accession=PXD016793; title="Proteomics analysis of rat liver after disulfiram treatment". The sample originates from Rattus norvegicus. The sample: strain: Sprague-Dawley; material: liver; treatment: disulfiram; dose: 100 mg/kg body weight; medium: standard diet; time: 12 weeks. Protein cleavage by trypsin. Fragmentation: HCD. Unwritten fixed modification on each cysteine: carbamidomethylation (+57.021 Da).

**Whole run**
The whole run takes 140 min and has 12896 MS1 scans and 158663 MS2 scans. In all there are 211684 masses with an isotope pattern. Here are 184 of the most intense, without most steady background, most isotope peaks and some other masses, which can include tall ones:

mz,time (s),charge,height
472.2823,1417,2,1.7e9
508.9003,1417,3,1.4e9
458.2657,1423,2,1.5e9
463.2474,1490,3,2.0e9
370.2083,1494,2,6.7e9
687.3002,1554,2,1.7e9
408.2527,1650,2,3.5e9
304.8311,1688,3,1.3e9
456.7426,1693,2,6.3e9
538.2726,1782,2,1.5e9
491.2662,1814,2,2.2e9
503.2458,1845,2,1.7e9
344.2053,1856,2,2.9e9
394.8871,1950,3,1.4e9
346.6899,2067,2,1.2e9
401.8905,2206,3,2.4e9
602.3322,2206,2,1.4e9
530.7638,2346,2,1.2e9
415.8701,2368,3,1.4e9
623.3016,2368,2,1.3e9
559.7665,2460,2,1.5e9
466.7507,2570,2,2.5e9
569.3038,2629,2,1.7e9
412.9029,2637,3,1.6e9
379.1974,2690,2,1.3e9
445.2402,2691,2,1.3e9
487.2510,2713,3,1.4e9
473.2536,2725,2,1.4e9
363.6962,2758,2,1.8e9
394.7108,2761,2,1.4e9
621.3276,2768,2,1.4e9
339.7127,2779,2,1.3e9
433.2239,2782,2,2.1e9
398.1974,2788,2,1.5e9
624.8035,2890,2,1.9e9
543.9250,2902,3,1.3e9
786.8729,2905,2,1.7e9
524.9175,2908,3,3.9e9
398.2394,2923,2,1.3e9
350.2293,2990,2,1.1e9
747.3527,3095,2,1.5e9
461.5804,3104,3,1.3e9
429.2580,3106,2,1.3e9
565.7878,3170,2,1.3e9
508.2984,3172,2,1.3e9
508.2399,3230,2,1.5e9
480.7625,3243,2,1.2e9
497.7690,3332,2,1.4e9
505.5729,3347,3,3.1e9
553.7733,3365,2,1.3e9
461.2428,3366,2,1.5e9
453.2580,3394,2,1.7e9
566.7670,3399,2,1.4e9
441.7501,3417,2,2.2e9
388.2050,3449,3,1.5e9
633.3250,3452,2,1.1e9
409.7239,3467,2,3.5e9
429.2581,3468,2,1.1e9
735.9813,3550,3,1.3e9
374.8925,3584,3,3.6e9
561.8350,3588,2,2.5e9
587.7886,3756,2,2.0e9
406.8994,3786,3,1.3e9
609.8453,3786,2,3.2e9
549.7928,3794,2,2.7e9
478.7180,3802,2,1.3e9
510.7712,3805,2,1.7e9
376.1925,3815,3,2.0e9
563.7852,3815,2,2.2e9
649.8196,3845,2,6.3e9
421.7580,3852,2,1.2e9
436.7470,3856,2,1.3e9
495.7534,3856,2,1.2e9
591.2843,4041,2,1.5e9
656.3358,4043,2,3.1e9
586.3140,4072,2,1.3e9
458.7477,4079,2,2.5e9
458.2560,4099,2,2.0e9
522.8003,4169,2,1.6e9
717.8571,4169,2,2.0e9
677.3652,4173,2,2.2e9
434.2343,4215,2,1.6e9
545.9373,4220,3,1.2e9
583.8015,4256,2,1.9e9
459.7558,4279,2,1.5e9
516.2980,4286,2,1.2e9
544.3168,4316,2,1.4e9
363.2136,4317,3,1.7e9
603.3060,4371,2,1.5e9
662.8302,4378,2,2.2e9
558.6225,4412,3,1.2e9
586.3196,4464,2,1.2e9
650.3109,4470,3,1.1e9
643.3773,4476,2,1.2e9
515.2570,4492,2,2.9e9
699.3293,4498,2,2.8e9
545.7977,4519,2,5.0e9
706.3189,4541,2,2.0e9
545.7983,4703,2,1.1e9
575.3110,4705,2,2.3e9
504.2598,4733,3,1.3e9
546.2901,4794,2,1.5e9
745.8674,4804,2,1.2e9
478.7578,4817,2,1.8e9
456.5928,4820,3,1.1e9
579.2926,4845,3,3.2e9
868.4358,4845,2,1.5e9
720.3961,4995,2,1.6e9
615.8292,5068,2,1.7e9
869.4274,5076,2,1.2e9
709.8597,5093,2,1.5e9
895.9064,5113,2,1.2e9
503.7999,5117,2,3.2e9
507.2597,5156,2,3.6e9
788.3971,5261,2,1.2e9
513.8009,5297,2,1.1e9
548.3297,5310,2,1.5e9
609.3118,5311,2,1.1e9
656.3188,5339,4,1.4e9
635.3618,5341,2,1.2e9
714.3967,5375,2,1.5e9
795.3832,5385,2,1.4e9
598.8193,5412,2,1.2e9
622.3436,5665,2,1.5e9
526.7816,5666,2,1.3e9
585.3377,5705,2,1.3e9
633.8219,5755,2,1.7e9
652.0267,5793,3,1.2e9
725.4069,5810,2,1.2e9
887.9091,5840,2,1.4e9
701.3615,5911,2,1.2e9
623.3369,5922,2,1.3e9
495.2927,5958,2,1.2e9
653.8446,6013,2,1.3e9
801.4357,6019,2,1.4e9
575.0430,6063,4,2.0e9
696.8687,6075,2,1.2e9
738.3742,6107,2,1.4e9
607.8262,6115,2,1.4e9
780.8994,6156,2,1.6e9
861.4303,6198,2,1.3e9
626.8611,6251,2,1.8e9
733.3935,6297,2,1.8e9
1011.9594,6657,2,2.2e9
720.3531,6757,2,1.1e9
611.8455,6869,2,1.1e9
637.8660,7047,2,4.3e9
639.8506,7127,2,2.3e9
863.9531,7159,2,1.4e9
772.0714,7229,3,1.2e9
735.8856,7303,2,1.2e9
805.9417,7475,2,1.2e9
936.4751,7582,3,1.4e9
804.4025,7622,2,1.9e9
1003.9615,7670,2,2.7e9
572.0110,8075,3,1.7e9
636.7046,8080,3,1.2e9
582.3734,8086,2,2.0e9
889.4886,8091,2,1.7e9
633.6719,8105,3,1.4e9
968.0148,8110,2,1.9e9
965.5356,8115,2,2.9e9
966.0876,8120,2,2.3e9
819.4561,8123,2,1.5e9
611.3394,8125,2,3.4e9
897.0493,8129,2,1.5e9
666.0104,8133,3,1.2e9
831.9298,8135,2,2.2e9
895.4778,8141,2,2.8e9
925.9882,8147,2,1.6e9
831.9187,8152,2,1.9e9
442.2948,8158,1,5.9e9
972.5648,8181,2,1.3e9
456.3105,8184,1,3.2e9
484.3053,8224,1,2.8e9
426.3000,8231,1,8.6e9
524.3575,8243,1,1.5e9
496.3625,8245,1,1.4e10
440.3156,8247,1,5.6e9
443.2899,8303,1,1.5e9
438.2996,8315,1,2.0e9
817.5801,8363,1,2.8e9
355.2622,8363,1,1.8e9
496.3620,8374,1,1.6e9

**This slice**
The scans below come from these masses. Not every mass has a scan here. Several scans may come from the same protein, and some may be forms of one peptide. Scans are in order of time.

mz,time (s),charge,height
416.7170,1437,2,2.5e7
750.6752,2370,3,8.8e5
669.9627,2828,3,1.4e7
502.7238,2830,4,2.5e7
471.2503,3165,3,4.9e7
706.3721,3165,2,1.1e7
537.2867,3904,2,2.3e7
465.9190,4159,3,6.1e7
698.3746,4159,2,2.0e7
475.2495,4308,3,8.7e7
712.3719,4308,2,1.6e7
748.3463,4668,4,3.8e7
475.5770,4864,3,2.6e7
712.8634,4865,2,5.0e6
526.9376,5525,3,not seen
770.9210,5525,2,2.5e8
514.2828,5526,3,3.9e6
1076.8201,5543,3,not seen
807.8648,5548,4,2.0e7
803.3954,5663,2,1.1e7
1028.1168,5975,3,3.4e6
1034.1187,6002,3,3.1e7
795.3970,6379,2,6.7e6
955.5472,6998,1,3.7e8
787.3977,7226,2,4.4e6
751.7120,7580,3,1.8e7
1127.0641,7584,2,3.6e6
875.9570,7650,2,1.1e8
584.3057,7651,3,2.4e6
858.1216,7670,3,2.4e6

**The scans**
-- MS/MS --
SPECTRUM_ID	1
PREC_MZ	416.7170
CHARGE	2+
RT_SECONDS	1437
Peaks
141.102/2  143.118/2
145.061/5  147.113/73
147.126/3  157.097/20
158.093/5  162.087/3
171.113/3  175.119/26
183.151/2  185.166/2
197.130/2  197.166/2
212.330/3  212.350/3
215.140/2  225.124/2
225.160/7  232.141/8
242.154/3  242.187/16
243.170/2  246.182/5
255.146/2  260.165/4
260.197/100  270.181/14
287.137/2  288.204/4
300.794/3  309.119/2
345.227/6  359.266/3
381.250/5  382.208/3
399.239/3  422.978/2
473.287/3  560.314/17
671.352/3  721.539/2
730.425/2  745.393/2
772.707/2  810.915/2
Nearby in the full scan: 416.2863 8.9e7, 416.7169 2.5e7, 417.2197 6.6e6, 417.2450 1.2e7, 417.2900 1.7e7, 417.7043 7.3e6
Peptide matches: {"SGQSQLGR": "firm"}
From: Phosphoenolpyruvate carboxykinase, cytosolic [GTP] (Pck1, P07379)
Labelled peaks: y1 at 175.12; y2 at 232.14; y3 at 345.23; y4 at 473.29; y5 at 560.31; y7 at 745.39; b2 at 145.06; y1-NH3 at 158.09; y6-NH3 at 671.35

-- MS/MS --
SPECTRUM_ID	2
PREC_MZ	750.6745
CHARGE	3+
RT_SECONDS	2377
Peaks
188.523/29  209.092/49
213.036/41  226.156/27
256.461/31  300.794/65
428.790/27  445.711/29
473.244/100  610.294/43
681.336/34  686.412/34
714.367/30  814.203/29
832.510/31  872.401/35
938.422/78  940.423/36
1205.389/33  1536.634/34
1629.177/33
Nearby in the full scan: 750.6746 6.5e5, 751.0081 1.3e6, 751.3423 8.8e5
Peptide matches: {"NKEWRPQDEEPCAHPNSR": "good"}
From: Phosphoenolpyruvate carboxykinase, cytosolic [GTP] (Pck1, P07379)
Labelled peaks: y4 at 473.24; y5 at 610.29; y6 at 681.34; y8 at 938.42; y13 at 1536.63; b5 at 714.37

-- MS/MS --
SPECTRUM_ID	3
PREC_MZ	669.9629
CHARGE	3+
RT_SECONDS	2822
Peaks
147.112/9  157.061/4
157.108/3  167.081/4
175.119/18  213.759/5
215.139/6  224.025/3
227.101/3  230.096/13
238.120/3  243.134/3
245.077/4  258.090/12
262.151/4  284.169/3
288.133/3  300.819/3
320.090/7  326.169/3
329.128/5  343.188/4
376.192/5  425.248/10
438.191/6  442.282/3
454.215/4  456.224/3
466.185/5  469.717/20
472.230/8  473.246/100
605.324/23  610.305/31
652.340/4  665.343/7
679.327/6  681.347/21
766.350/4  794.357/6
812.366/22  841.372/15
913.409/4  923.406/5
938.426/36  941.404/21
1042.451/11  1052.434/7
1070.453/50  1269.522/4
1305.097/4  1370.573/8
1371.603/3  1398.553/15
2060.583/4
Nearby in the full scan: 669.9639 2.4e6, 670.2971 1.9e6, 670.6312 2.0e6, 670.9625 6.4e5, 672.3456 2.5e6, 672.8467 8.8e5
Compared with scan 2, this peptide measures about 242.13 Da lighter. Shared peaks include scan 2's y4, y5, y6 and y8. Moved by the same mass: that scan's b5 to 472.23 (b3 here).
Peptide matches: {"EWRPQDEEPCAHPNSR": "firm"}
From: Phosphoenolpyruvate carboxykinase, cytosolic [GTP] (Pck1, P07379)
Labelled peaks: y1 at 175.12; y2 at 262.15; y3 at 376.19; y4 at 473.25; y5 at 610.31; y6 at 681.35; y7 at 841.37; y8 at 938.43; y8++ at 469.72; b3 at 472.23; b6 at 812.37; b7 at 941.40; b8 at 1070.45; y1-H2O at 157.11; y4-NH3 at 456.22; b3-H2O at 454.22; b5-H2O at 679.33; b6-H2O at 794.36; b7-H2O at 923.41; b8-H2O at 1052.43; a2 at 288.13; a7 at 913.41; a8 at 1042.45; int EP at 227.10; int PC-CO at 230.10; int DE at 245.08; int PC at 258.09; int PCA at 329.13; int WR at 343.19; int PCAH at 466.19

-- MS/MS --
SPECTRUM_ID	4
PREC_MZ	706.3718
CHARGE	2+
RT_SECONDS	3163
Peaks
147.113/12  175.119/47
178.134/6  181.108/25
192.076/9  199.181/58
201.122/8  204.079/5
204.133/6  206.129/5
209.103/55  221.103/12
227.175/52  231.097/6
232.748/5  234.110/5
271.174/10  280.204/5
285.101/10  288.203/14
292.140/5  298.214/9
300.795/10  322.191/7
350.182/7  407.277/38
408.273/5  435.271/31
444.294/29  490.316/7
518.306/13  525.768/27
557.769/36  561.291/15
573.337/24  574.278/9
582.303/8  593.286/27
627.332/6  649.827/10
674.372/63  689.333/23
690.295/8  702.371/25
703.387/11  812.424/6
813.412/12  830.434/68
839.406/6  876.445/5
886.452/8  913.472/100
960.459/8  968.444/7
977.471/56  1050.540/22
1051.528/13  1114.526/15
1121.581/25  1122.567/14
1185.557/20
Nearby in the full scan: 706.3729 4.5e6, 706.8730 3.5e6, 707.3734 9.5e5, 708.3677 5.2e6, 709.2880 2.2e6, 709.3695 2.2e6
Peptide matches: {"LLAHM(ox)QEEGVIR": "firm"}
From: Phosphoenolpyruvate carboxykinase, cytosolic [GTP] (Pck1, P07379)
Labelled peaks: y1 at 175.12; y2 at 288.20; y4 at 444.29; y5 at 573.34; y6 at 702.37; y7 at 830.43; y8 at 977.47; y9 at 1114.53; y9++ at 557.77; y10 at 1185.56; y10++ at 593.29; y11++ at 649.83; b2 at 227.18; b3 at 298.21; b4 at 435.27; b5 at 582.30; b7 at 839.41; b8 at 968.44; y2-NH3 at 271.17; y7-H2O at 812.42; y7-NH3 at 813.41; y8-CH4SO at 913.47; y8-NH3 at 960.46; y9-CH4SO++ at 525.77; y10-CH4SO++ at 561.29; b3-H2O at 280.20; b5-CH4SO at 518.31; a2 at 199.18; a4 at 407.28; prec-CH4SO++ at 674.37; int AH-CO at 181.11; int AH at 209.10; int HM(ox) at 285.10

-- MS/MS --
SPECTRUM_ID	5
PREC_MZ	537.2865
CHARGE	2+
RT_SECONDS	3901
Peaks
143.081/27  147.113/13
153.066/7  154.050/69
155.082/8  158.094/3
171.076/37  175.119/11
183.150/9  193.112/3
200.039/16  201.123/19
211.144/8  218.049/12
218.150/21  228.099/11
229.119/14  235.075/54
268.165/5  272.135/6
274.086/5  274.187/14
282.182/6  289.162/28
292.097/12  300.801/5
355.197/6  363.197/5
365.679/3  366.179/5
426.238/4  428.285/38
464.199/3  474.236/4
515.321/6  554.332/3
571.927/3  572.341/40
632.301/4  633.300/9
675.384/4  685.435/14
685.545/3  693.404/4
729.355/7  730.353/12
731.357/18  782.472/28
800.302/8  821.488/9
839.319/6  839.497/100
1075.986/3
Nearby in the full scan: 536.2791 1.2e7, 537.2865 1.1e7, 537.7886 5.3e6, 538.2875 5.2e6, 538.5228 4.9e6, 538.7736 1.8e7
Peptide matches: {"SM(ox)GPLGSPLAK": "firm"}
From: Phosphoenolpyruvate carboxykinase, cytosolic [GTP] (Pck1, P07379)
Labelled peaks: y1 at 147.11; y2 at 218.15; y4 at 428.29; y5 at 515.32; y6 at 572.34; y7 at 685.44; y8 at 782.47; y9 at 839.50; b2 at 235.08; b3 at 292.10; y2-NH3 at 201.12; y6-H2O at 554.33; y9-H2O at 821.49; b2-CH4SO at 171.08; b3-CH4SO at 228.10; b3-H2O at 274.09; int GP at 155.08; int PL-CO at 183.15; int PL at 211.14; int GPL at 268.17; int PLA at 282.18; int PLGS at 355.20

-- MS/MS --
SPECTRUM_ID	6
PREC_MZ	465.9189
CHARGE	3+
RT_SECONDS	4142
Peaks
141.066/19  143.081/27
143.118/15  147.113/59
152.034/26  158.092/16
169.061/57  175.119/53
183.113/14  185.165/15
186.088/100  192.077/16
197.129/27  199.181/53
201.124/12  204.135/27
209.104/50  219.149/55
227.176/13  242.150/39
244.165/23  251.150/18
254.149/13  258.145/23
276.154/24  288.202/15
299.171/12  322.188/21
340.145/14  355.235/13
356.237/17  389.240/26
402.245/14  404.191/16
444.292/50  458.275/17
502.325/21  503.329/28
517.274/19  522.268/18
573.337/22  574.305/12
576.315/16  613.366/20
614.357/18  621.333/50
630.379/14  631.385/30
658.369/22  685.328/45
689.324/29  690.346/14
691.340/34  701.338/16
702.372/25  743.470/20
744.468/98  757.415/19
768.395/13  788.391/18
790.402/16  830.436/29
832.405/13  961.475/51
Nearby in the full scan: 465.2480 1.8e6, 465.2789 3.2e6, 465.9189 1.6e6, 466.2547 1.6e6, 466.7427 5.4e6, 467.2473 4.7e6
Against scan 4, this peptide measures about 15.99 Da lighter. Shared peaks include that scan's b2, y1, y2, y4, y5, y6 and y7. Moved by the same mass: that scan's y8 to 961.48.
Peptide matches: {"LLAHMQEEGVIR": "firm"}
From: Phosphoenolpyruvate carboxykinase, cytosolic [GTP] (Pck1, P07379)
Labelled peaks: y1 at 175.12; y2 at 288.20; y4 at 444.29; y5 at 573.34; y6 at 702.37; y7 at 830.44; y8 at 961.48; b2 at 227.18; y1-NH3 at 158.09; a2 at 199.18
Likely co-fragmented peptide: GQLQILEK [z=2] - y1 at 147.11; b2 at 186.09; y2 at 276.15; b3 at 299.17; y3 at 389.24; y4 at 502.33; y5 at 630.38; y6 at 743.47

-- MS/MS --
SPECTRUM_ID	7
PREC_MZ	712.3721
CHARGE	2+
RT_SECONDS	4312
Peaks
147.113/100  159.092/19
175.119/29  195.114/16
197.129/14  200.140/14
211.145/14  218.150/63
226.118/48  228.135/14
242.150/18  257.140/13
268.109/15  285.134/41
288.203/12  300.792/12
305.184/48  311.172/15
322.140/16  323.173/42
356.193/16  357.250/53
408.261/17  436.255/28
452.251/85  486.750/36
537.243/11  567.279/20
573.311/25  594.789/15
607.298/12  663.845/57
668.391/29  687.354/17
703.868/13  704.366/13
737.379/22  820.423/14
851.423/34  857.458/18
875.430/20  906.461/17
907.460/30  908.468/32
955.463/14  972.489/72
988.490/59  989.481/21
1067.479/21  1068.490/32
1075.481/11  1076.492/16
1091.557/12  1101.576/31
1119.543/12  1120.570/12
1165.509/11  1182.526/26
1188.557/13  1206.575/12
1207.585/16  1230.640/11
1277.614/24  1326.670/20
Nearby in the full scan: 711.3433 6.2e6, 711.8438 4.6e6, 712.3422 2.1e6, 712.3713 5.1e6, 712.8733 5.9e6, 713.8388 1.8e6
Peptide matches: {"PPQLHNGLDFSAK": "firm"}
From: Phosphoenolpyruvate carboxykinase, cytosolic [GTP] (Pck1, P07379)
Labelled peaks: y1 at 147.11; y2 at 218.15; y3 at 305.18; y4 at 452.25; y5 at 567.28; y7 at 737.38; y8 at 851.42; y9 at 988.49; y10 at 1101.58; y12 at 1326.67; y12++ at 663.85; b2 at 195.11; b3 at 323.17; b4 at 436.26; b5 at 573.31; b6 at 687.35; b8 at 857.46; b9 at 972.49; b9++ at 486.75; b10 at 1119.54; b11 at 1206.58; b12 at 1277.61; y2-H2O at 200.14; b9-NH3 at 955.46; b11-H2O at 1188.56; b11-H2O++ at 594.79; a4 at 408.26; a10 at 1091.56; prec-NH3++ at 703.87; int PQ at 226.12; prec-NH3++ isotope at 704.37; b11 isotope at 1207.59
Likely co-fragmented peptide: AGLNCSTETMPIK [z=2] - b3 at 242.15; b4 at 356.19; y3 at 357.25; y8 at 906.46

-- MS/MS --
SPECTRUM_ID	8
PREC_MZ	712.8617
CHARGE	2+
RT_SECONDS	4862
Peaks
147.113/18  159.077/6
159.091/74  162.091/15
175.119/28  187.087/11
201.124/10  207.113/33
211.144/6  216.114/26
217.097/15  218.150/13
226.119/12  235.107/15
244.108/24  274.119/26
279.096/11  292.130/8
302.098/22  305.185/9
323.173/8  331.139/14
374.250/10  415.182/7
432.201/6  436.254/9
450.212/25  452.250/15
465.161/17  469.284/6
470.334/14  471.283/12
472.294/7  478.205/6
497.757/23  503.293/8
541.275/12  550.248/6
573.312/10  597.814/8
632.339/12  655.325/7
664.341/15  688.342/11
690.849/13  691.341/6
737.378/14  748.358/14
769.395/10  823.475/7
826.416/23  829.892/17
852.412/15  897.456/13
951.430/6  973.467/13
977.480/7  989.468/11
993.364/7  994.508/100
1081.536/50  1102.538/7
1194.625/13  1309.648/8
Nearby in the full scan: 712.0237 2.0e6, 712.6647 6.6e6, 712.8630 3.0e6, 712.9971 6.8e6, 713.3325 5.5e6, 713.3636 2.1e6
Against scan 7, this peptide measures about 0.98 Da heavier. Shared peaks include scan 7's b3, b4, b5, y1, y2, y3, y4 and y7. Moved by the same mass: scan 7's b6 to 688.34, b9 to 973.47, y8 to 852.41, y9 to 989.47, y10 to 1102.54.
Peptide matches: {"PPQLHN(deam)GLDFSAK": "firm"}
From: Phosphoenolpyruvate carboxykinase, cytosolic [GTP] (Pck1, P07379)
Labelled peaks: y1 at 147.11; y2 at 218.15; y3 at 305.19; y4 at 452.25; y7 at 737.38; y8 at 852.41; y9 at 989.47; y10 at 1102.54; y12++ at 664.34; b3 at 323.17; b4 at 436.25; b5 at 573.31; b6 at 688.34; b9 at 973.47; y2-NH3 at 201.12; y5-NH3 at 550.25; y12-H2O at 1309.65; y12-H2O++ at 655.33

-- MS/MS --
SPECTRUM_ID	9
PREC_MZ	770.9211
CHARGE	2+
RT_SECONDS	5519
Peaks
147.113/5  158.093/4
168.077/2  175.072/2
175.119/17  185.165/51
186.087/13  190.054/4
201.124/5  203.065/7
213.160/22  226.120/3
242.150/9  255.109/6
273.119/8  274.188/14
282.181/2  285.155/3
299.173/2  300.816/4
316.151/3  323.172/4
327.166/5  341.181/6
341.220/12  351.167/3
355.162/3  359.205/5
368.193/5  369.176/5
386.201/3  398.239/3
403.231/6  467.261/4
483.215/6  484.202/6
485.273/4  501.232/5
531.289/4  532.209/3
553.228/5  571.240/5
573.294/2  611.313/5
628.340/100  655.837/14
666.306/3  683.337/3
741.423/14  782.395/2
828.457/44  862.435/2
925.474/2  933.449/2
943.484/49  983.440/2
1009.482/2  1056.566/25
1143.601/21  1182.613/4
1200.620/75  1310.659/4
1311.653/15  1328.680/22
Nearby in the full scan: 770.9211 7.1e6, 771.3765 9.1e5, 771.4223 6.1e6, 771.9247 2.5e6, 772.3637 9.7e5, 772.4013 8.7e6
Peptide matches: {"VIQGSLDSLPQEVR": "firm"}
From: Phosphoenolpyruvate carboxykinase, cytosolic [GTP] (Pck1, P07379)
Labelled peaks: y1 at 175.12; y2 at 274.19; y3 at 403.23; y4 at 531.29; y5 at 628.34; y6 at 741.42; y7 at 828.46; y8 at 943.48; y9 at 1056.57; y10 at 1143.60; y11 at 1200.62; y12 at 1328.68; b2 at 213.16; b3 at 341.22; b4 at 398.24; b5 at 485.27; y1-NH3 at 158.09; y3-NH3 at 386.20; y5-NH3 at 611.31; y8-H2O at 925.47; y11-H2O at 1182.61; y12-H2O at 1310.66; y12-NH3 at 1311.65; y12-H2O++ at 655.84; b5-H2O at 467.26; a2 at 185.17; int DS-CO at 175.07; int QG at 186.09; int SL at 201.12; int DS at 203.07; int PQ at 226.12; int IQ at 242.15; int QGS-H2O at 255.11; int QGS at 273.12; int IQG at 299.17; int SLD at 316.15; int PQE at 355.16

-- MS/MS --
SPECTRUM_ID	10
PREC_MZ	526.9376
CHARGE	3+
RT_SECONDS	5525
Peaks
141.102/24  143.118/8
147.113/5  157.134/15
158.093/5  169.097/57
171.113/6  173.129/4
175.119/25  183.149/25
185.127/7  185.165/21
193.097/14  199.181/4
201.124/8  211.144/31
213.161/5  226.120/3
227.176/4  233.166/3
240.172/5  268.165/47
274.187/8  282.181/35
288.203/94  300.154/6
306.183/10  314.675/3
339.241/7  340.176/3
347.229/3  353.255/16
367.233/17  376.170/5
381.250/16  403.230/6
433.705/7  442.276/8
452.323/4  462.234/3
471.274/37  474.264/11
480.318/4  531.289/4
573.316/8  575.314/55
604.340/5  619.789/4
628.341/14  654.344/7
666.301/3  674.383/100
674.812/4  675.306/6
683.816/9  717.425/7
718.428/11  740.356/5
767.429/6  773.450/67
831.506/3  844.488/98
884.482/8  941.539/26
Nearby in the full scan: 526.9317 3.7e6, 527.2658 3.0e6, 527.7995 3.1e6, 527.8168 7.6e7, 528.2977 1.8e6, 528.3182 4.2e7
Peptide matches: {"VIQGSLDSLPQEVR + a potassium ion in place of a proton (+37.956 Da) (site open)": "tentative"}
From: Phosphoenolpyruvate carboxykinase, cytosolic [GTP] (Pck1, P07379), if the peptide is right
Labelled peaks: y1 at 175.12; y2 at 274.19; y3 at 403.23; y4 at 531.29; y5 at 628.34; y5++ at 314.68; y11++ at 619.79; y12++ at 683.82; y13++ at 740.36; b2 at 213.16; y1-NH3 at 158.09; y12-H2O++ at 674.81; y12-NH3++ at 675.31; a2 at 185.17

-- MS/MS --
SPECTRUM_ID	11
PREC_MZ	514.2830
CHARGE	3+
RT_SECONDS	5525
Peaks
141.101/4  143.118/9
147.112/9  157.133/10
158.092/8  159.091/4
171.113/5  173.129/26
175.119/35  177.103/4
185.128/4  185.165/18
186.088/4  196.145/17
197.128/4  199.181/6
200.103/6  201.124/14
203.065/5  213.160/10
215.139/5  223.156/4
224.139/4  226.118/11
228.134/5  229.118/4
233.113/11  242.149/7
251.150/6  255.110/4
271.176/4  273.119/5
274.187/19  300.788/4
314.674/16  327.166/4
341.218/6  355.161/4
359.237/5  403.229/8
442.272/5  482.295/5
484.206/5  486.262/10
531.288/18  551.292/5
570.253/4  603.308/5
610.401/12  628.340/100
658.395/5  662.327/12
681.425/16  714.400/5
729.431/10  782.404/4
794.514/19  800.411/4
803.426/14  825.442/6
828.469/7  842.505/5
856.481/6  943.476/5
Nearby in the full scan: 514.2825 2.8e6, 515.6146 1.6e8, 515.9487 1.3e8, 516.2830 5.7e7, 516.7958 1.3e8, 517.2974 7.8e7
The same neutral mass as scan 9, at another charge and at about the same time. Shared peaks include that scan's b2, b3, y1, y2, y3, y4, y5 and y8.
Peptide matches: {"VIQGSLDSLPQEVR": "firm"}
From: Phosphoenolpyruvate carboxykinase, cytosolic [GTP] (Pck1, P07379)
Labelled peaks: y1 at 175.12; y2 at 274.19; y3 at 403.23; y4 at 531.29; y5 at 628.34; y5++ at 314.67; y8 at 943.48; b2 at 213.16; b3 at 341.22; b8 at 800.41; y1-NH3 at 158.09; b8-H2O at 782.40; a2 at 185.17; int SL-CO at 173.13; int QG at 186.09; int SL at 201.12; int DS at 203.07; int PQ at 226.12; int LD at 229.12; int IQ at 242.15; int QGS-H2O at 255.11; int QGS at 273.12; int PQE at 355.16

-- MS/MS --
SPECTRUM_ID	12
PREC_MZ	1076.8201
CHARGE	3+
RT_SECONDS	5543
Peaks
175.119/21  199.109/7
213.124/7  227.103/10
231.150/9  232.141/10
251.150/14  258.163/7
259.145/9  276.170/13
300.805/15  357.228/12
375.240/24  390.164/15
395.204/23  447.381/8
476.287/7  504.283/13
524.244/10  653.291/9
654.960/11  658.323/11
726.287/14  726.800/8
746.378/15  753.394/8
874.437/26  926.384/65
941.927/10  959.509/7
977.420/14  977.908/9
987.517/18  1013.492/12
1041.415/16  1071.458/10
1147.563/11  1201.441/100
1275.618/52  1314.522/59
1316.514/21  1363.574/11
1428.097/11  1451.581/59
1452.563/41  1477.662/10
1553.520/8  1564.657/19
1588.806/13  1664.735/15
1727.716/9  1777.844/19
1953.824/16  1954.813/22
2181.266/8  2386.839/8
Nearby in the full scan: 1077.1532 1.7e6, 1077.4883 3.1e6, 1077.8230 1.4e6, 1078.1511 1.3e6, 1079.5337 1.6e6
Peptide matches: {"KFVEGNAQLCQPEYIHICDGSEEEYGR": "firm"}
From: Phosphoenolpyruvate carboxykinase, cytosolic [GTP] (Pck1, P07379)
Labelled peaks: y1 at 175.12; y2 at 232.14; y3 at 395.20; y4 at 524.24; y5 at 653.29; y8 at 926.38; y9 at 1041.42; y10 at 1201.44; y11 at 1314.52; y12 at 1451.58; y12++ at 726.29; y13 at 1564.66; y14 at 1727.72; y16 at 1953.82; y16++ at 977.42; b2 at 276.17; b3 at 375.24; b4 at 504.28; b7 at 746.38; b8 at 874.44; b9 at 987.52; b10 at 1147.56; b11 at 1275.62; b15 at 1777.84; b2-H2O at 258.16; b2-NH3 at 259.15; b3-H2O at 357.23; b6-NH3 at 658.32; a4 at 476.29; int PE-CO at 199.11; int PE at 227.10; int IH at 251.15; int PEY at 390.16; int PEYIHI at 753.39; y16 isotope at 1954.81

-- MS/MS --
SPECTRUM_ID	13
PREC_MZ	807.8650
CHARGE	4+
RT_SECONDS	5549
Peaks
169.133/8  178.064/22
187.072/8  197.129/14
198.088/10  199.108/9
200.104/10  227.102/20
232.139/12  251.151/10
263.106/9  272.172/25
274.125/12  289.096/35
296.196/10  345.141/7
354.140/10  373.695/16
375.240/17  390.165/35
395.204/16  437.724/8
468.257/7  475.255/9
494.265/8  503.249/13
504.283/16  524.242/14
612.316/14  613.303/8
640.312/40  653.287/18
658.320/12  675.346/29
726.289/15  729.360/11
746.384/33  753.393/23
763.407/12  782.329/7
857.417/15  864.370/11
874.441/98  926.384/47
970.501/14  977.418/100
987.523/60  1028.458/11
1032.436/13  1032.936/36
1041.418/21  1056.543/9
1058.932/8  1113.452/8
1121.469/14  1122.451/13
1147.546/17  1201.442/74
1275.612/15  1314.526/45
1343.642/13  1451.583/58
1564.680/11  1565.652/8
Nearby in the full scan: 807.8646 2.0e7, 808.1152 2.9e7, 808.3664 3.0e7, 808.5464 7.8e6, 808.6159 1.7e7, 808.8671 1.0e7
Same neutral mass as scan 12, in a different charge state and at about the same time. Recurring here: that scan's y8, y9, y10, y11, y12, y12++, y13 and y16++.
Peptide matches: {"KFVEGNAQLCQPEYIHICDGSEEEYGR": "firm"}
From: Phosphoenolpyruvate carboxykinase, cytosolic [GTP] (Pck1, P07379)
Labelled peaks: y2 at 232.14; y3 at 395.20; y4 at 524.24; y5 at 653.29; y6 at 782.33; y8 at 926.38; y9 at 1041.42; y10 at 1201.44; y11 at 1314.53; y12 at 1451.58; y12++ at 726.29; y13 at 1564.68; y14++ at 864.37; y16++ at 977.42; y18++ at 1121.47; b3 at 375.24; b4 at 504.28; b6 at 675.35; b7 at 746.38; b7++ at 373.70; b8 at 874.44; b8++ at 437.72; b9 at 987.52; b9++ at 494.27; b10 at 1147.55; b11 at 1275.61; y17-H2O++ at 1032.44; y17-NH3++ at 1032.94; b6-NH3 at 658.32; b7-NH3 at 729.36; b8-NH3 at 857.42; b9-NH3 at 970.50; int EG at 187.07; int PE-CO at 199.11; int AQ at 200.10; int PE at 227.10; int IH at 251.15; int CQ at 289.10; int PEY at 390.17; int PEYI at 503.25; int PEYIH at 640.31; int PEYIHI at 753.39

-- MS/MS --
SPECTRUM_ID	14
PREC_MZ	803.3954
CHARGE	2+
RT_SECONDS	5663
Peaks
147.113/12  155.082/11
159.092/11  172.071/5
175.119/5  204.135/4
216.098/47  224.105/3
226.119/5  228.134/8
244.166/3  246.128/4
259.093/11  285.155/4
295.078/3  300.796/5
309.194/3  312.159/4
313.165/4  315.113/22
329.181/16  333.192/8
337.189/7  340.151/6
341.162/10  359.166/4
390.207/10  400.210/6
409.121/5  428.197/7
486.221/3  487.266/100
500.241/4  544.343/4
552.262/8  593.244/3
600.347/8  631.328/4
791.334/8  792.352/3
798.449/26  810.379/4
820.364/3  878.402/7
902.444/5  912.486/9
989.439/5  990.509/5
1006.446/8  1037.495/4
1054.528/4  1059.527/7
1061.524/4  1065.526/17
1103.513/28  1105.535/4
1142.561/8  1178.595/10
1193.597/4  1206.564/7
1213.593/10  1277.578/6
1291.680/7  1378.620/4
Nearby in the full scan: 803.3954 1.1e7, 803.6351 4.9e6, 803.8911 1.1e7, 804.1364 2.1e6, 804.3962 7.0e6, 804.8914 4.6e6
Peptide matches: {"TNLAM(ox)M(ox)NPTLPGWK": "firm"}
From: Phosphoenolpyruvate carboxykinase, cytosolic [GTP] (Pck1, P07379)
Labelled peaks: y1 at 147.11; y2 at 333.19; y4 at 487.27; y5 at 600.35; y7 at 798.45; y8 at 912.49; y9 at 1059.53; y10 at 1206.56; b2 at 216.10; b3 at 329.18; y10-CH4SO at 1142.56; b3-NH3 at 312.16; int PG at 155.08; int NL at 228.13; int M(ox)M(ox) at 295.08; int PGW at 341.16; int M(ox)M(ox)N at 409.12; immonium W at 159.09

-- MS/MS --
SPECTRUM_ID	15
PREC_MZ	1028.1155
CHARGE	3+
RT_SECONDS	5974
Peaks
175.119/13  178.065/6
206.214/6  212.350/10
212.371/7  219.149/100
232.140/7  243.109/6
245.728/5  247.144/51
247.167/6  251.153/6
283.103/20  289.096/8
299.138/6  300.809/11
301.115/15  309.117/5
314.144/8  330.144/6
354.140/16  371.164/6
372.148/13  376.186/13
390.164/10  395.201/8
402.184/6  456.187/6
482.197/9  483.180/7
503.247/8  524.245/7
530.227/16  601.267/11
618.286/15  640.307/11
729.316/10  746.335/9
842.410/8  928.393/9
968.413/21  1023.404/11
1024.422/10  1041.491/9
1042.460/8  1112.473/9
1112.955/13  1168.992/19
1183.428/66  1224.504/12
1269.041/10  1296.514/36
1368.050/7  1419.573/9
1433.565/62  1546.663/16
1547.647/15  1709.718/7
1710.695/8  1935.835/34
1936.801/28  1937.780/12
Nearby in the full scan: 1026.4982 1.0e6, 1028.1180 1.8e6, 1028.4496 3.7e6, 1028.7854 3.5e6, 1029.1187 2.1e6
Peptide matches: {"FVEGNAQLCQPEYIHICD(-h2o)GSEEEYGR": "tentative", "FVEGNAQLCQPEYIHICDGS(-h2o)EEEYGR": "speculative", "FVEGNAQLCQPEYIHICDGSE(-h2o)EEYGR": "speculative", "FVEGNAQLCQPEYIHICDGSEE(-h2o)EYGR": "speculative"}
From: Phosphoenolpyruvate carboxykinase, cytosolic [GTP] (Pck1, P07379)
Labelled peaks (first sequence): y1 at 175.12; y2 at 232.14; y3 at 395.20; y4 at 524.25; y9 at 1023.40; y10 at 1183.43; y11 at 1296.51; y12 at 1433.57; y13 at 1546.66; y14 at 1709.72; y16 at 1935.84; y16++ at 968.41; y18++ at 1112.47; y19++ at 1168.99; b2 at 247.14; b3 at 376.19; b6 at 618.29; b7 at 746.34; y20-NH3++ at 1224.50; b5-NH3 at 530.23; b6-NH3 at 601.27; b7-NH3 at 729.32; b8-NH3 at 842.41; a2 at 219.15; int GNA at 243.11; int EGN-H2O at 283.10; int CQ at 289.10; int EGN at 301.12; int NAQ at 314.14; int GNAQ at 371.16; int EGNA at 372.15; int PEY at 390.16; int PEYI at 503.25; int PEYIH at 640.31

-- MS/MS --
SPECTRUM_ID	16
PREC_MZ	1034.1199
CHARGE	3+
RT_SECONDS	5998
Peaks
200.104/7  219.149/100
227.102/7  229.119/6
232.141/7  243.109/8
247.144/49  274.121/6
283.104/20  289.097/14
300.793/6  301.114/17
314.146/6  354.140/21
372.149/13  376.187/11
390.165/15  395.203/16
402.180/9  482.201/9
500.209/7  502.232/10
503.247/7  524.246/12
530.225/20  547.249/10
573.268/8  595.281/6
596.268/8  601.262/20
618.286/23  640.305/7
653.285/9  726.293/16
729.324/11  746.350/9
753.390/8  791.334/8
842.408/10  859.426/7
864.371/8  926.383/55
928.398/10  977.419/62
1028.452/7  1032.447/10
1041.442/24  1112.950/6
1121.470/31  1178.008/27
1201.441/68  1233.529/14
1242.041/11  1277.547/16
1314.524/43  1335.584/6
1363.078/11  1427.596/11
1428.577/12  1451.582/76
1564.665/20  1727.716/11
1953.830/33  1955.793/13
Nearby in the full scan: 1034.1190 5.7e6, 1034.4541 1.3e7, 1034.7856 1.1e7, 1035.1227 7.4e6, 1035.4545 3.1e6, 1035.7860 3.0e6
Compared with scan 13, this peptide measures about 128.09 Da lighter. Recurring here: that scan's y10, y11, y12, y12++, y13, y14++, y16++ and y18++. Shifted by that mass: that scan's b3 to 247.14 (b2 here), b4 to 376.19 (b3 here), b6 to 547.25 (b5 here), b7 to 618.29 (b6 here), b8 to 746.35 (b7 here).
Peptide matches: {"FVEGNAQLCQPEYIHICDGSEEEYGR": "firm"}
From: Phosphoenolpyruvate carboxykinase, cytosolic [GTP] (Pck1, P07379)
Labelled peaks: y2 at 232.14; y3 at 395.20; y4 at 524.25; y5 at 653.29; y8 at 926.38; y10 at 1201.44; y11 at 1314.52; y12 at 1451.58; y12++ at 726.29; y13 at 1564.67; y14 at 1727.72; y14++ at 864.37; y16 at 1953.83; y16++ at 977.42; y17++ at 1041.44; y18++ at 1121.47; y19++ at 1178.01; y20++ at 1242.04; y21++ at 1277.55; y23++ at 1363.08; y24++ at 1427.60; b2 at 247.14; b3 at 376.19; b5 at 547.25; b6 at 618.29; b7 at 746.35; b8 at 859.43; y17-H2O++ at 1032.45; y18-NH3++ at 1112.95; y20-NH3++ at 1233.53; b5-NH3 at 530.23; b6-NH3 at 601.26; b7-NH3 at 729.32; b8-NH3 at 842.41; a2 at 219.15; prec-NH3+++ at 1028.45; int AQ at 200.10; int PE at 227.10; int VE at 229.12; int GNA at 243.11; int LC at 274.12; int EGN-H2O at 283.10; int CQ at 289.10; int EGN at 301.11; int NAQ at 314.15; int EGNA at 372.15; int PEY at 390.17; int QLC at 402.18; int PEYI at 503.25; int PEYIH at 640.31; int PEYIHI at 753.39

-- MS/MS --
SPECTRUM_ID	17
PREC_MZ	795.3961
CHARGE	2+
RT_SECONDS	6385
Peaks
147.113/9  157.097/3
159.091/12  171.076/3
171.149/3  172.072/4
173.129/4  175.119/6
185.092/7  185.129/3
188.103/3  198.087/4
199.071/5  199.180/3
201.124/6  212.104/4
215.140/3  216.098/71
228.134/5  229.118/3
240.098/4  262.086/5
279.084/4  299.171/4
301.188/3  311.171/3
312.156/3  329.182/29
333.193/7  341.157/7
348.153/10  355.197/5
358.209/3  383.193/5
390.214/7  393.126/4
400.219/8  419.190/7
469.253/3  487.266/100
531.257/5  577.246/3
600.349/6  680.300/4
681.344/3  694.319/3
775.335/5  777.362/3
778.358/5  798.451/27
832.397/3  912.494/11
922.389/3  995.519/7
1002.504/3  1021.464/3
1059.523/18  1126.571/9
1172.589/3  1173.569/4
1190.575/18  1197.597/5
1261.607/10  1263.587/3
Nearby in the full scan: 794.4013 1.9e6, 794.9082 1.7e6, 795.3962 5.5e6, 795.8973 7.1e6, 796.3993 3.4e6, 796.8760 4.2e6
Compared with scan 14, the neutral mass is about 16.00 Da lighter. The peaks in common include that scan's b3, y1, y2, y4, y5, y7, y8 and y9. Shifted by that mass: scan 14's y10 to 1190.58.
Peptide matches: {"TNLAMM(ox)NPTLPGWK": "firm"}
From: Phosphoenolpyruvate carboxykinase, cytosolic [GTP] (Pck1, P07379)
Labelled peaks: y1 at 147.11; y2 at 333.19; y3 at 390.21; y4 at 487.27; y5 at 600.35; y7 at 798.45; y8 at 912.49; y9 at 1059.52; y10 at 1190.58; y11 at 1261.61; b2 at 216.10; b3 at 329.18; b4 at 400.22; b5 at 531.26; y4-H2O at 469.25; y10-CH4SO at 1126.57; b2-H2O at 198.09; b2-NH3 at 199.07; b3-H2O at 311.17; b3-NH3 at 312.16; b4-NH3 at 383.19; a2 at 188.10; a3 at 301.19; int LA at 185.13; int NP at 212.10; int TL at 215.14; int NL at 228.13; int M(ox)N at 262.09; int MM(ox) at 279.08; int NLA at 299.17; int MM(ox)N at 393.13; immonium W at 159.09

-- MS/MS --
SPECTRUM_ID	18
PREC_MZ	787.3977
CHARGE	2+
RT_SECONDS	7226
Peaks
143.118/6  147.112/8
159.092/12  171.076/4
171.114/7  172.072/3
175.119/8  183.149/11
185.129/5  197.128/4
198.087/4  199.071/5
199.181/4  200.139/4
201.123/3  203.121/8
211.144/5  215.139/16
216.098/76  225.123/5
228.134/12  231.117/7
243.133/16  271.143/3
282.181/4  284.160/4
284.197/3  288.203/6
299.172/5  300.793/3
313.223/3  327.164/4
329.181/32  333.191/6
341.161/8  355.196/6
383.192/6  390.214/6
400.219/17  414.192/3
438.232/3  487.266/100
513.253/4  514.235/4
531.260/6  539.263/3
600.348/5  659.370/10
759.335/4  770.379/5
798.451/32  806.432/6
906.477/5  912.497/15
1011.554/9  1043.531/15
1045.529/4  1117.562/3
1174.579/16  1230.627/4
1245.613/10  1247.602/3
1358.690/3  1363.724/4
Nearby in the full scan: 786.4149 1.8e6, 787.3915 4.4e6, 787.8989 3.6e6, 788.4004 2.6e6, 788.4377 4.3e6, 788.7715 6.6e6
Against scan 17, this peptide measures about 16.00 Da lighter. The peaks in common include that scan's b5, y1, y2, y3, y4, y5, y7 and y8. Moved by the same mass: that scan's y9 to 1043.53, y10 to 1174.58, y11 to 1245.61.
Peptide matches: {"TNLAMMNPTLPGWK": "firm"}
From: Phosphoenolpyruvate carboxykinase, cytosolic [GTP] (Pck1, P07379)
Labelled peaks: y1 at 147.11; y2 at 333.19; y3 at 390.21; y4 at 487.27; y5 at 600.35; y7 at 798.45; y8 at 912.50; y9 at 1043.53; y10 at 1174.58; y11 at 1245.61; y12 at 1358.69; b2 at 216.10; b3 at 329.18; b4 at 400.22; b5 at 531.26; b2-H2O at 198.09; b2-NH3 at 199.07; b4-NH3 at 383.19; b5-H2O at 513.25; b5-NH3 at 514.24; int LP-CO at 183.15; int LA at 185.13; int TL-H2O at 197.13; int NL-CO at 200.14; int LP at 211.14; int TL at 215.14; int NL at 228.13; int NLA at 299.17; int PGW at 341.16; immonium W at 159.09

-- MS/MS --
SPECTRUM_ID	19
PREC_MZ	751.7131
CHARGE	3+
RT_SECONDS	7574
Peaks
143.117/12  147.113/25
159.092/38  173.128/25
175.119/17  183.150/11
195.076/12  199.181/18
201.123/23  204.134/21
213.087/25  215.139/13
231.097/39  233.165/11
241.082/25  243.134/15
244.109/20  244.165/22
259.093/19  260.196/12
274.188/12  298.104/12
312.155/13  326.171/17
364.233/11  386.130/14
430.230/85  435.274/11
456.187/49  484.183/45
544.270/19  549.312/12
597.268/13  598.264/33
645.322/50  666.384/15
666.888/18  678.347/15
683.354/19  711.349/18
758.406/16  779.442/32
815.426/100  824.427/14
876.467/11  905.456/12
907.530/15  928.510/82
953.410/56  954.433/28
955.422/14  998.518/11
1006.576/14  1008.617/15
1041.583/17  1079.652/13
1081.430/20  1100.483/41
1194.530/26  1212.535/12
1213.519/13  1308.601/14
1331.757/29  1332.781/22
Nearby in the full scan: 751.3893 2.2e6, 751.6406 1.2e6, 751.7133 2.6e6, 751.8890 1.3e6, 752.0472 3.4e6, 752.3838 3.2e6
Peptide matches: {"EEGWLAEHM(ox)LILGITNPEGK": "firm"}
From: Phosphoenolpyruvate carboxykinase, cytosolic [GTP] (Pck1, P07379)
Labelled peaks: y1 at 147.11; y2 at 204.13; y4 at 430.23; y5 at 544.27; y6 at 645.32; y7 at 758.41; y8 at 815.43; y9 at 928.51; y10 at 1041.58; y16++ at 876.47; b2 at 259.09; b10 at 1212.54; b2-H2O at 241.08; b3-H2O at 298.10; b4-H2O at 484.18; b5-H2O at 597.27; b9-H2O at 1081.43; b10-H2O at 1194.53; a2 at 231.10; int IT at 215.14; int GW at 244.11; immonium W at 159.09

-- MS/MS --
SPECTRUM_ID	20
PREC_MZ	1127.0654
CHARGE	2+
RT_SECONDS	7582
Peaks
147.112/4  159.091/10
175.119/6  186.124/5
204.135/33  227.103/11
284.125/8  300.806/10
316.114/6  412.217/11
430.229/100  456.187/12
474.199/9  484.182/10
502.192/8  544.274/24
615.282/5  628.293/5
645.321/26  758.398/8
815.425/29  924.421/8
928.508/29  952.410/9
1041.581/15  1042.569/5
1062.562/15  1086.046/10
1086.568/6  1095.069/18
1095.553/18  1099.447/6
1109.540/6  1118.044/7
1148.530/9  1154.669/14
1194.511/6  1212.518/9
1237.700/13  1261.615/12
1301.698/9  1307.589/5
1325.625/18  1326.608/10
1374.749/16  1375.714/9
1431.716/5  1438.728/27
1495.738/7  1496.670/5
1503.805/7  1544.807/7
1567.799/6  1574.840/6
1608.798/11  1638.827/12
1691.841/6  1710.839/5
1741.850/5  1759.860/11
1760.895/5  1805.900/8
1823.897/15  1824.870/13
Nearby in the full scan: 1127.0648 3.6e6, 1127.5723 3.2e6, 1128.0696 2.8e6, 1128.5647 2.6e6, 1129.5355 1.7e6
The same neutral mass as scan 19, at another charge and at about the same time. Recurring here: that scan's y2, y4, y5, y6, y7, y8, y9 and y10.
Peptide matches: {"EEGWLAEHM(ox)LILGITNPEGK": "firm"}
From: Phosphoenolpyruvate carboxykinase, cytosolic [GTP] (Pck1, P07379)
Labelled peaks: y1 at 147.11; y2 at 204.14; y4 at 430.23; y5 at 544.27; y6 at 645.32; y7 at 758.40; y8 at 815.43; y9 at 928.51; y10 at 1041.58; y11 at 1154.67; y12 at 1301.70; y14 at 1567.80; y15 at 1638.83; y19++ at 1062.56; b3 at 316.11; b4 at 502.19; b5 at 615.28; b8 at 952.41; b9 at 1099.45; b10 at 1212.52; b11 at 1325.63; b12 at 1438.73; b13 at 1495.74; b14 at 1608.80; b16 at 1823.90; y2-H2O at 186.12; y4-H2O at 412.22; y6-NH3 at 628.29; y14-CH4SO at 1503.81; b4-H2O at 484.18; b10-CH4SO at 1148.53; b10-H2O at 1194.51; b11-CH4SO at 1261.62; b11-H2O at 1307.59; b13-CH4SO at 1431.72; b14-CH4SO at 1544.81; b15-H2O at 1691.84; b16-H2O at 1805.90; a4 at 474.20; a8 at 924.42; prec-CH4SO++ at 1095.07; prec-H2O++ at 1118.04; int PE at 227.10; int PEG at 284.13; immonium W at 159.09

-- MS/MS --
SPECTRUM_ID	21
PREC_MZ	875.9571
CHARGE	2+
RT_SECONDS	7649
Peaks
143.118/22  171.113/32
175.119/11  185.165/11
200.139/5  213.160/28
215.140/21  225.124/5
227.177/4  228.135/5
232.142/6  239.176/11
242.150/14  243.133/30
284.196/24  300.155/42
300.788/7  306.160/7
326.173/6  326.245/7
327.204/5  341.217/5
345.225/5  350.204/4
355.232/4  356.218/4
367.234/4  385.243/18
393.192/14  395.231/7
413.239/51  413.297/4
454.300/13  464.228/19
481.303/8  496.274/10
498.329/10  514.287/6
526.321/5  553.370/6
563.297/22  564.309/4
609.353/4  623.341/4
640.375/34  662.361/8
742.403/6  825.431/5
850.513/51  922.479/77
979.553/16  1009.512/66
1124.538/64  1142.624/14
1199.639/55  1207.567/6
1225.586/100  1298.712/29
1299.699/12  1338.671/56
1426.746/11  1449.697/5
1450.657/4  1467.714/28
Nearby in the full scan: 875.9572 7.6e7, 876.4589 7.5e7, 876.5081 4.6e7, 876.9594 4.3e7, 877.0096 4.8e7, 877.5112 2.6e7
Peptide matches: {"IGIELTDSPYVVASMR": "firm"}
From: Phosphoenolpyruvate carboxykinase, cytosolic [GTP] (Pck1, P07379)
Labelled peaks: y1 at 175.12; y2 at 306.16; y3 at 393.19; y4 at 464.23; y5 at 563.30; y6 at 662.36; y7 at 825.43; y8 at 922.48; y9 at 1009.51; y10 at 1124.54; y11 at 1225.59; y12 at 1338.67; y13 at 1467.71; b2 at 171.11; b3 at 284.20; b4 at 413.24; b5 at 526.32; b7 at 742.40; y11-H2O at 1207.57; y13-H2O at 1449.70; b4-H2O at 395.23; a2 at 143.12; a4 at 385.24; a5 at 498.33; int LT at 215.14; int IE-H2O at 225.12; int IE at 243.13; int GIE at 300.16; int IEL at 356.22
Likely co-fragmented peptide: VLIQVGYEPLPPTIGR [z=2] - b2 at 213.16; y2 at 232.14; b3 at 326.25; y3 at 345.23; b4 at 454.30; b5 at 553.37; y6 at 640.38; y8 at 850.51; y9 at 979.55; y10 at 1142.62; y11 at 1199.64; y12 at 1298.71

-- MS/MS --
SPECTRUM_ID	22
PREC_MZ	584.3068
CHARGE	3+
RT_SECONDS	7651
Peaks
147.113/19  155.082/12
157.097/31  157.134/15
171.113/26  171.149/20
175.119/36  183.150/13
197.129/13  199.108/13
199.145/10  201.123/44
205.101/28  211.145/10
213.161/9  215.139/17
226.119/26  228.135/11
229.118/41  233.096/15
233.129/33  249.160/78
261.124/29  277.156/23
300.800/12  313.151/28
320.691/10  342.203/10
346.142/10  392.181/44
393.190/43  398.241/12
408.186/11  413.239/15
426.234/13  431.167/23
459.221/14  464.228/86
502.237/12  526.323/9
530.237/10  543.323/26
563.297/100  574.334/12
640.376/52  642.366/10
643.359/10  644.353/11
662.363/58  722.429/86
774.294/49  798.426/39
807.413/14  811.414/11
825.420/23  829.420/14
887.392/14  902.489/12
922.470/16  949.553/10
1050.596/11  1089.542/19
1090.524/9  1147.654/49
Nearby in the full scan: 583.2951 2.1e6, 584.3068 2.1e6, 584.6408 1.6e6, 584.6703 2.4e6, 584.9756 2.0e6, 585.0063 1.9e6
Same neutral mass as scan 21, at another charge and at about the same time. Recurring here: scan 21's b5, y1, y3, y4, y5, y6, y7 and y8.
Peptide matches: {"IGIELTDSPYVVASMR": "firm"}
From: Phosphoenolpyruvate carboxykinase, cytosolic [GTP] (Pck1, P07379)
Labelled peaks: y1 at 175.12; y3 at 393.19; y4 at 464.23; y5 at 563.30; y6 at 662.36; y7 at 825.42; y8 at 922.47; b2 at 171.11; b4 at 413.24; b5 at 526.32; b8 at 829.42; b10 at 1089.54; y6-H2O at 644.35; y7-H2O at 807.41; b8-H2O at 811.41
Likely co-fragmented peptide: YIDLVPTNLPHLVTR [z=3] - b2 at 277.16; b3 at 392.18; y6 at 722.43; y8 at 949.55; y9 at 1050.60; y10 at 1147.65

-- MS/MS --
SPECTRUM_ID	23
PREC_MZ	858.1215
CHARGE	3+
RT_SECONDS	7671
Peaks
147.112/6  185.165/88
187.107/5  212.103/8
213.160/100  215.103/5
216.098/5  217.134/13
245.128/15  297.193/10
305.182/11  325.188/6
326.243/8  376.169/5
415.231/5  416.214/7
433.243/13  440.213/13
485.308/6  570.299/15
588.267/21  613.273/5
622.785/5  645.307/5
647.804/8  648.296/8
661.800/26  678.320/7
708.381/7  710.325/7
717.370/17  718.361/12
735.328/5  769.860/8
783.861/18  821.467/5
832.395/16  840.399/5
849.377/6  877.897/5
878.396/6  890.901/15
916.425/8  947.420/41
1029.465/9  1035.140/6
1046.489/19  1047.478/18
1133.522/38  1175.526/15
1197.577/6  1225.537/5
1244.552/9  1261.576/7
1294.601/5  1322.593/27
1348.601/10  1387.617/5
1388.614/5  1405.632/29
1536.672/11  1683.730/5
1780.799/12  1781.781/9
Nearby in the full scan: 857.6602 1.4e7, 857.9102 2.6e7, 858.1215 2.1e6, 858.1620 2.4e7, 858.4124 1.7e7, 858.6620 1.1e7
Peptide matches: {"KPLVNNWACNPELTLIAHLPDR at M+1": "tentative"}
From: Phosphoenolpyruvate carboxykinase, cytosolic [GTP] (Pck1, P07379), if the peptide is right
Labelled peaks: y6 at 708.38; y7 at 821.47; b10 at 1197.58; b6-NH3++ at 325.19

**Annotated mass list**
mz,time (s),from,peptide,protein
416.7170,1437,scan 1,SGQSQLGR,Pck1
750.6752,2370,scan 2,NKEWRPQDEEPCAHPNSR,Pck1
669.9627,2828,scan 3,EWRPQDEEPCAHPNSR,Pck1
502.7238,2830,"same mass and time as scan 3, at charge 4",EWRPQDEEPCAHPNSR,Pck1
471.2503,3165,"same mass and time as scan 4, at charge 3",LLAHM(ox)QEEGVIR,Pck1
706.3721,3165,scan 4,LLAHM(ox)QEEGVIR,Pck1
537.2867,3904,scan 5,SM(ox)GPLGSPLAK,Pck1
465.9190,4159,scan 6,LLAHMQEEGVIR,Pck1
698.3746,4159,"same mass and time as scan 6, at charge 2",LLAHMQEEGVIR,Pck1
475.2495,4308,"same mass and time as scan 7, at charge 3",PPQLHNGLDFSAK,Pck1
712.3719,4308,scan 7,PPQLHNGLDFSAK,Pck1
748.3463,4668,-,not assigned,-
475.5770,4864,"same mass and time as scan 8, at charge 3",PPQLHN(deam)GLDFSAK,Pck1
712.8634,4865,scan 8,PPQLHN(deam)GLDFSAK,Pck1
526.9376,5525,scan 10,VIQGSLDSLPQEVR + a potassium ion in place of a proton (+37.956 Da) (site open) (only a guess),"Pck1, if the peptide is right"
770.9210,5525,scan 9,VIQGSLDSLPQEVR,Pck1
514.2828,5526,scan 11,VIQGSLDSLPQEVR,Pck1
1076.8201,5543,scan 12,KFVEGNAQLCQPEYIHICDGSEEEYGR,Pck1
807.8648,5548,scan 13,KFVEGNAQLCQPEYIHICDGSEEEYGR,Pck1
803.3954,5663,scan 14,TNLAM(ox)M(ox)NPTLPGWK,Pck1
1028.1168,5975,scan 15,FVEGNAQLCQPEYIHICD(-h2o)GSEEEYGR (site uncertain),Pck1
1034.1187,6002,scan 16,FVEGNAQLCQPEYIHICDGSEEEYGR,Pck1
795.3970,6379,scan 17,TNLAMM(ox)NPTLPGWK,Pck1
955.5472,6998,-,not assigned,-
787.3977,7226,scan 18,TNLAMMNPTLPGWK,Pck1
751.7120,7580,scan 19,EEGWLAEHM(ox)LILGITNPEGK,Pck1
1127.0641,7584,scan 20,EEGWLAEHM(ox)LILGITNPEGK,Pck1
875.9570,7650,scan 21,IGIELTDSPYVVASMR,Pck1
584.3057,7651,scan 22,IGIELTDSPYVVASMR,Pck1
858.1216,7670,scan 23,KPLVNNWACNPELTLIAHLPDR at M+1 (uncertain),"Pck1, if the peptide is right"

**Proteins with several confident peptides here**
- Scans 1, 2, 3, 4, 5, 6, 7, 8, 9, 11, 12, 13, 14, 15, 16, 17, 18, 19, 20, 21 and 22: 12 peptides of Phosphoenolpyruvate carboxykinase, cytosolic [GTP] (Pck1, P07379). These scans cover residues 2-67, 108-115, 145-171, 257-276, 291-304 and 388-405 of its 622 residues. Scans 10 and 23 may belong here too.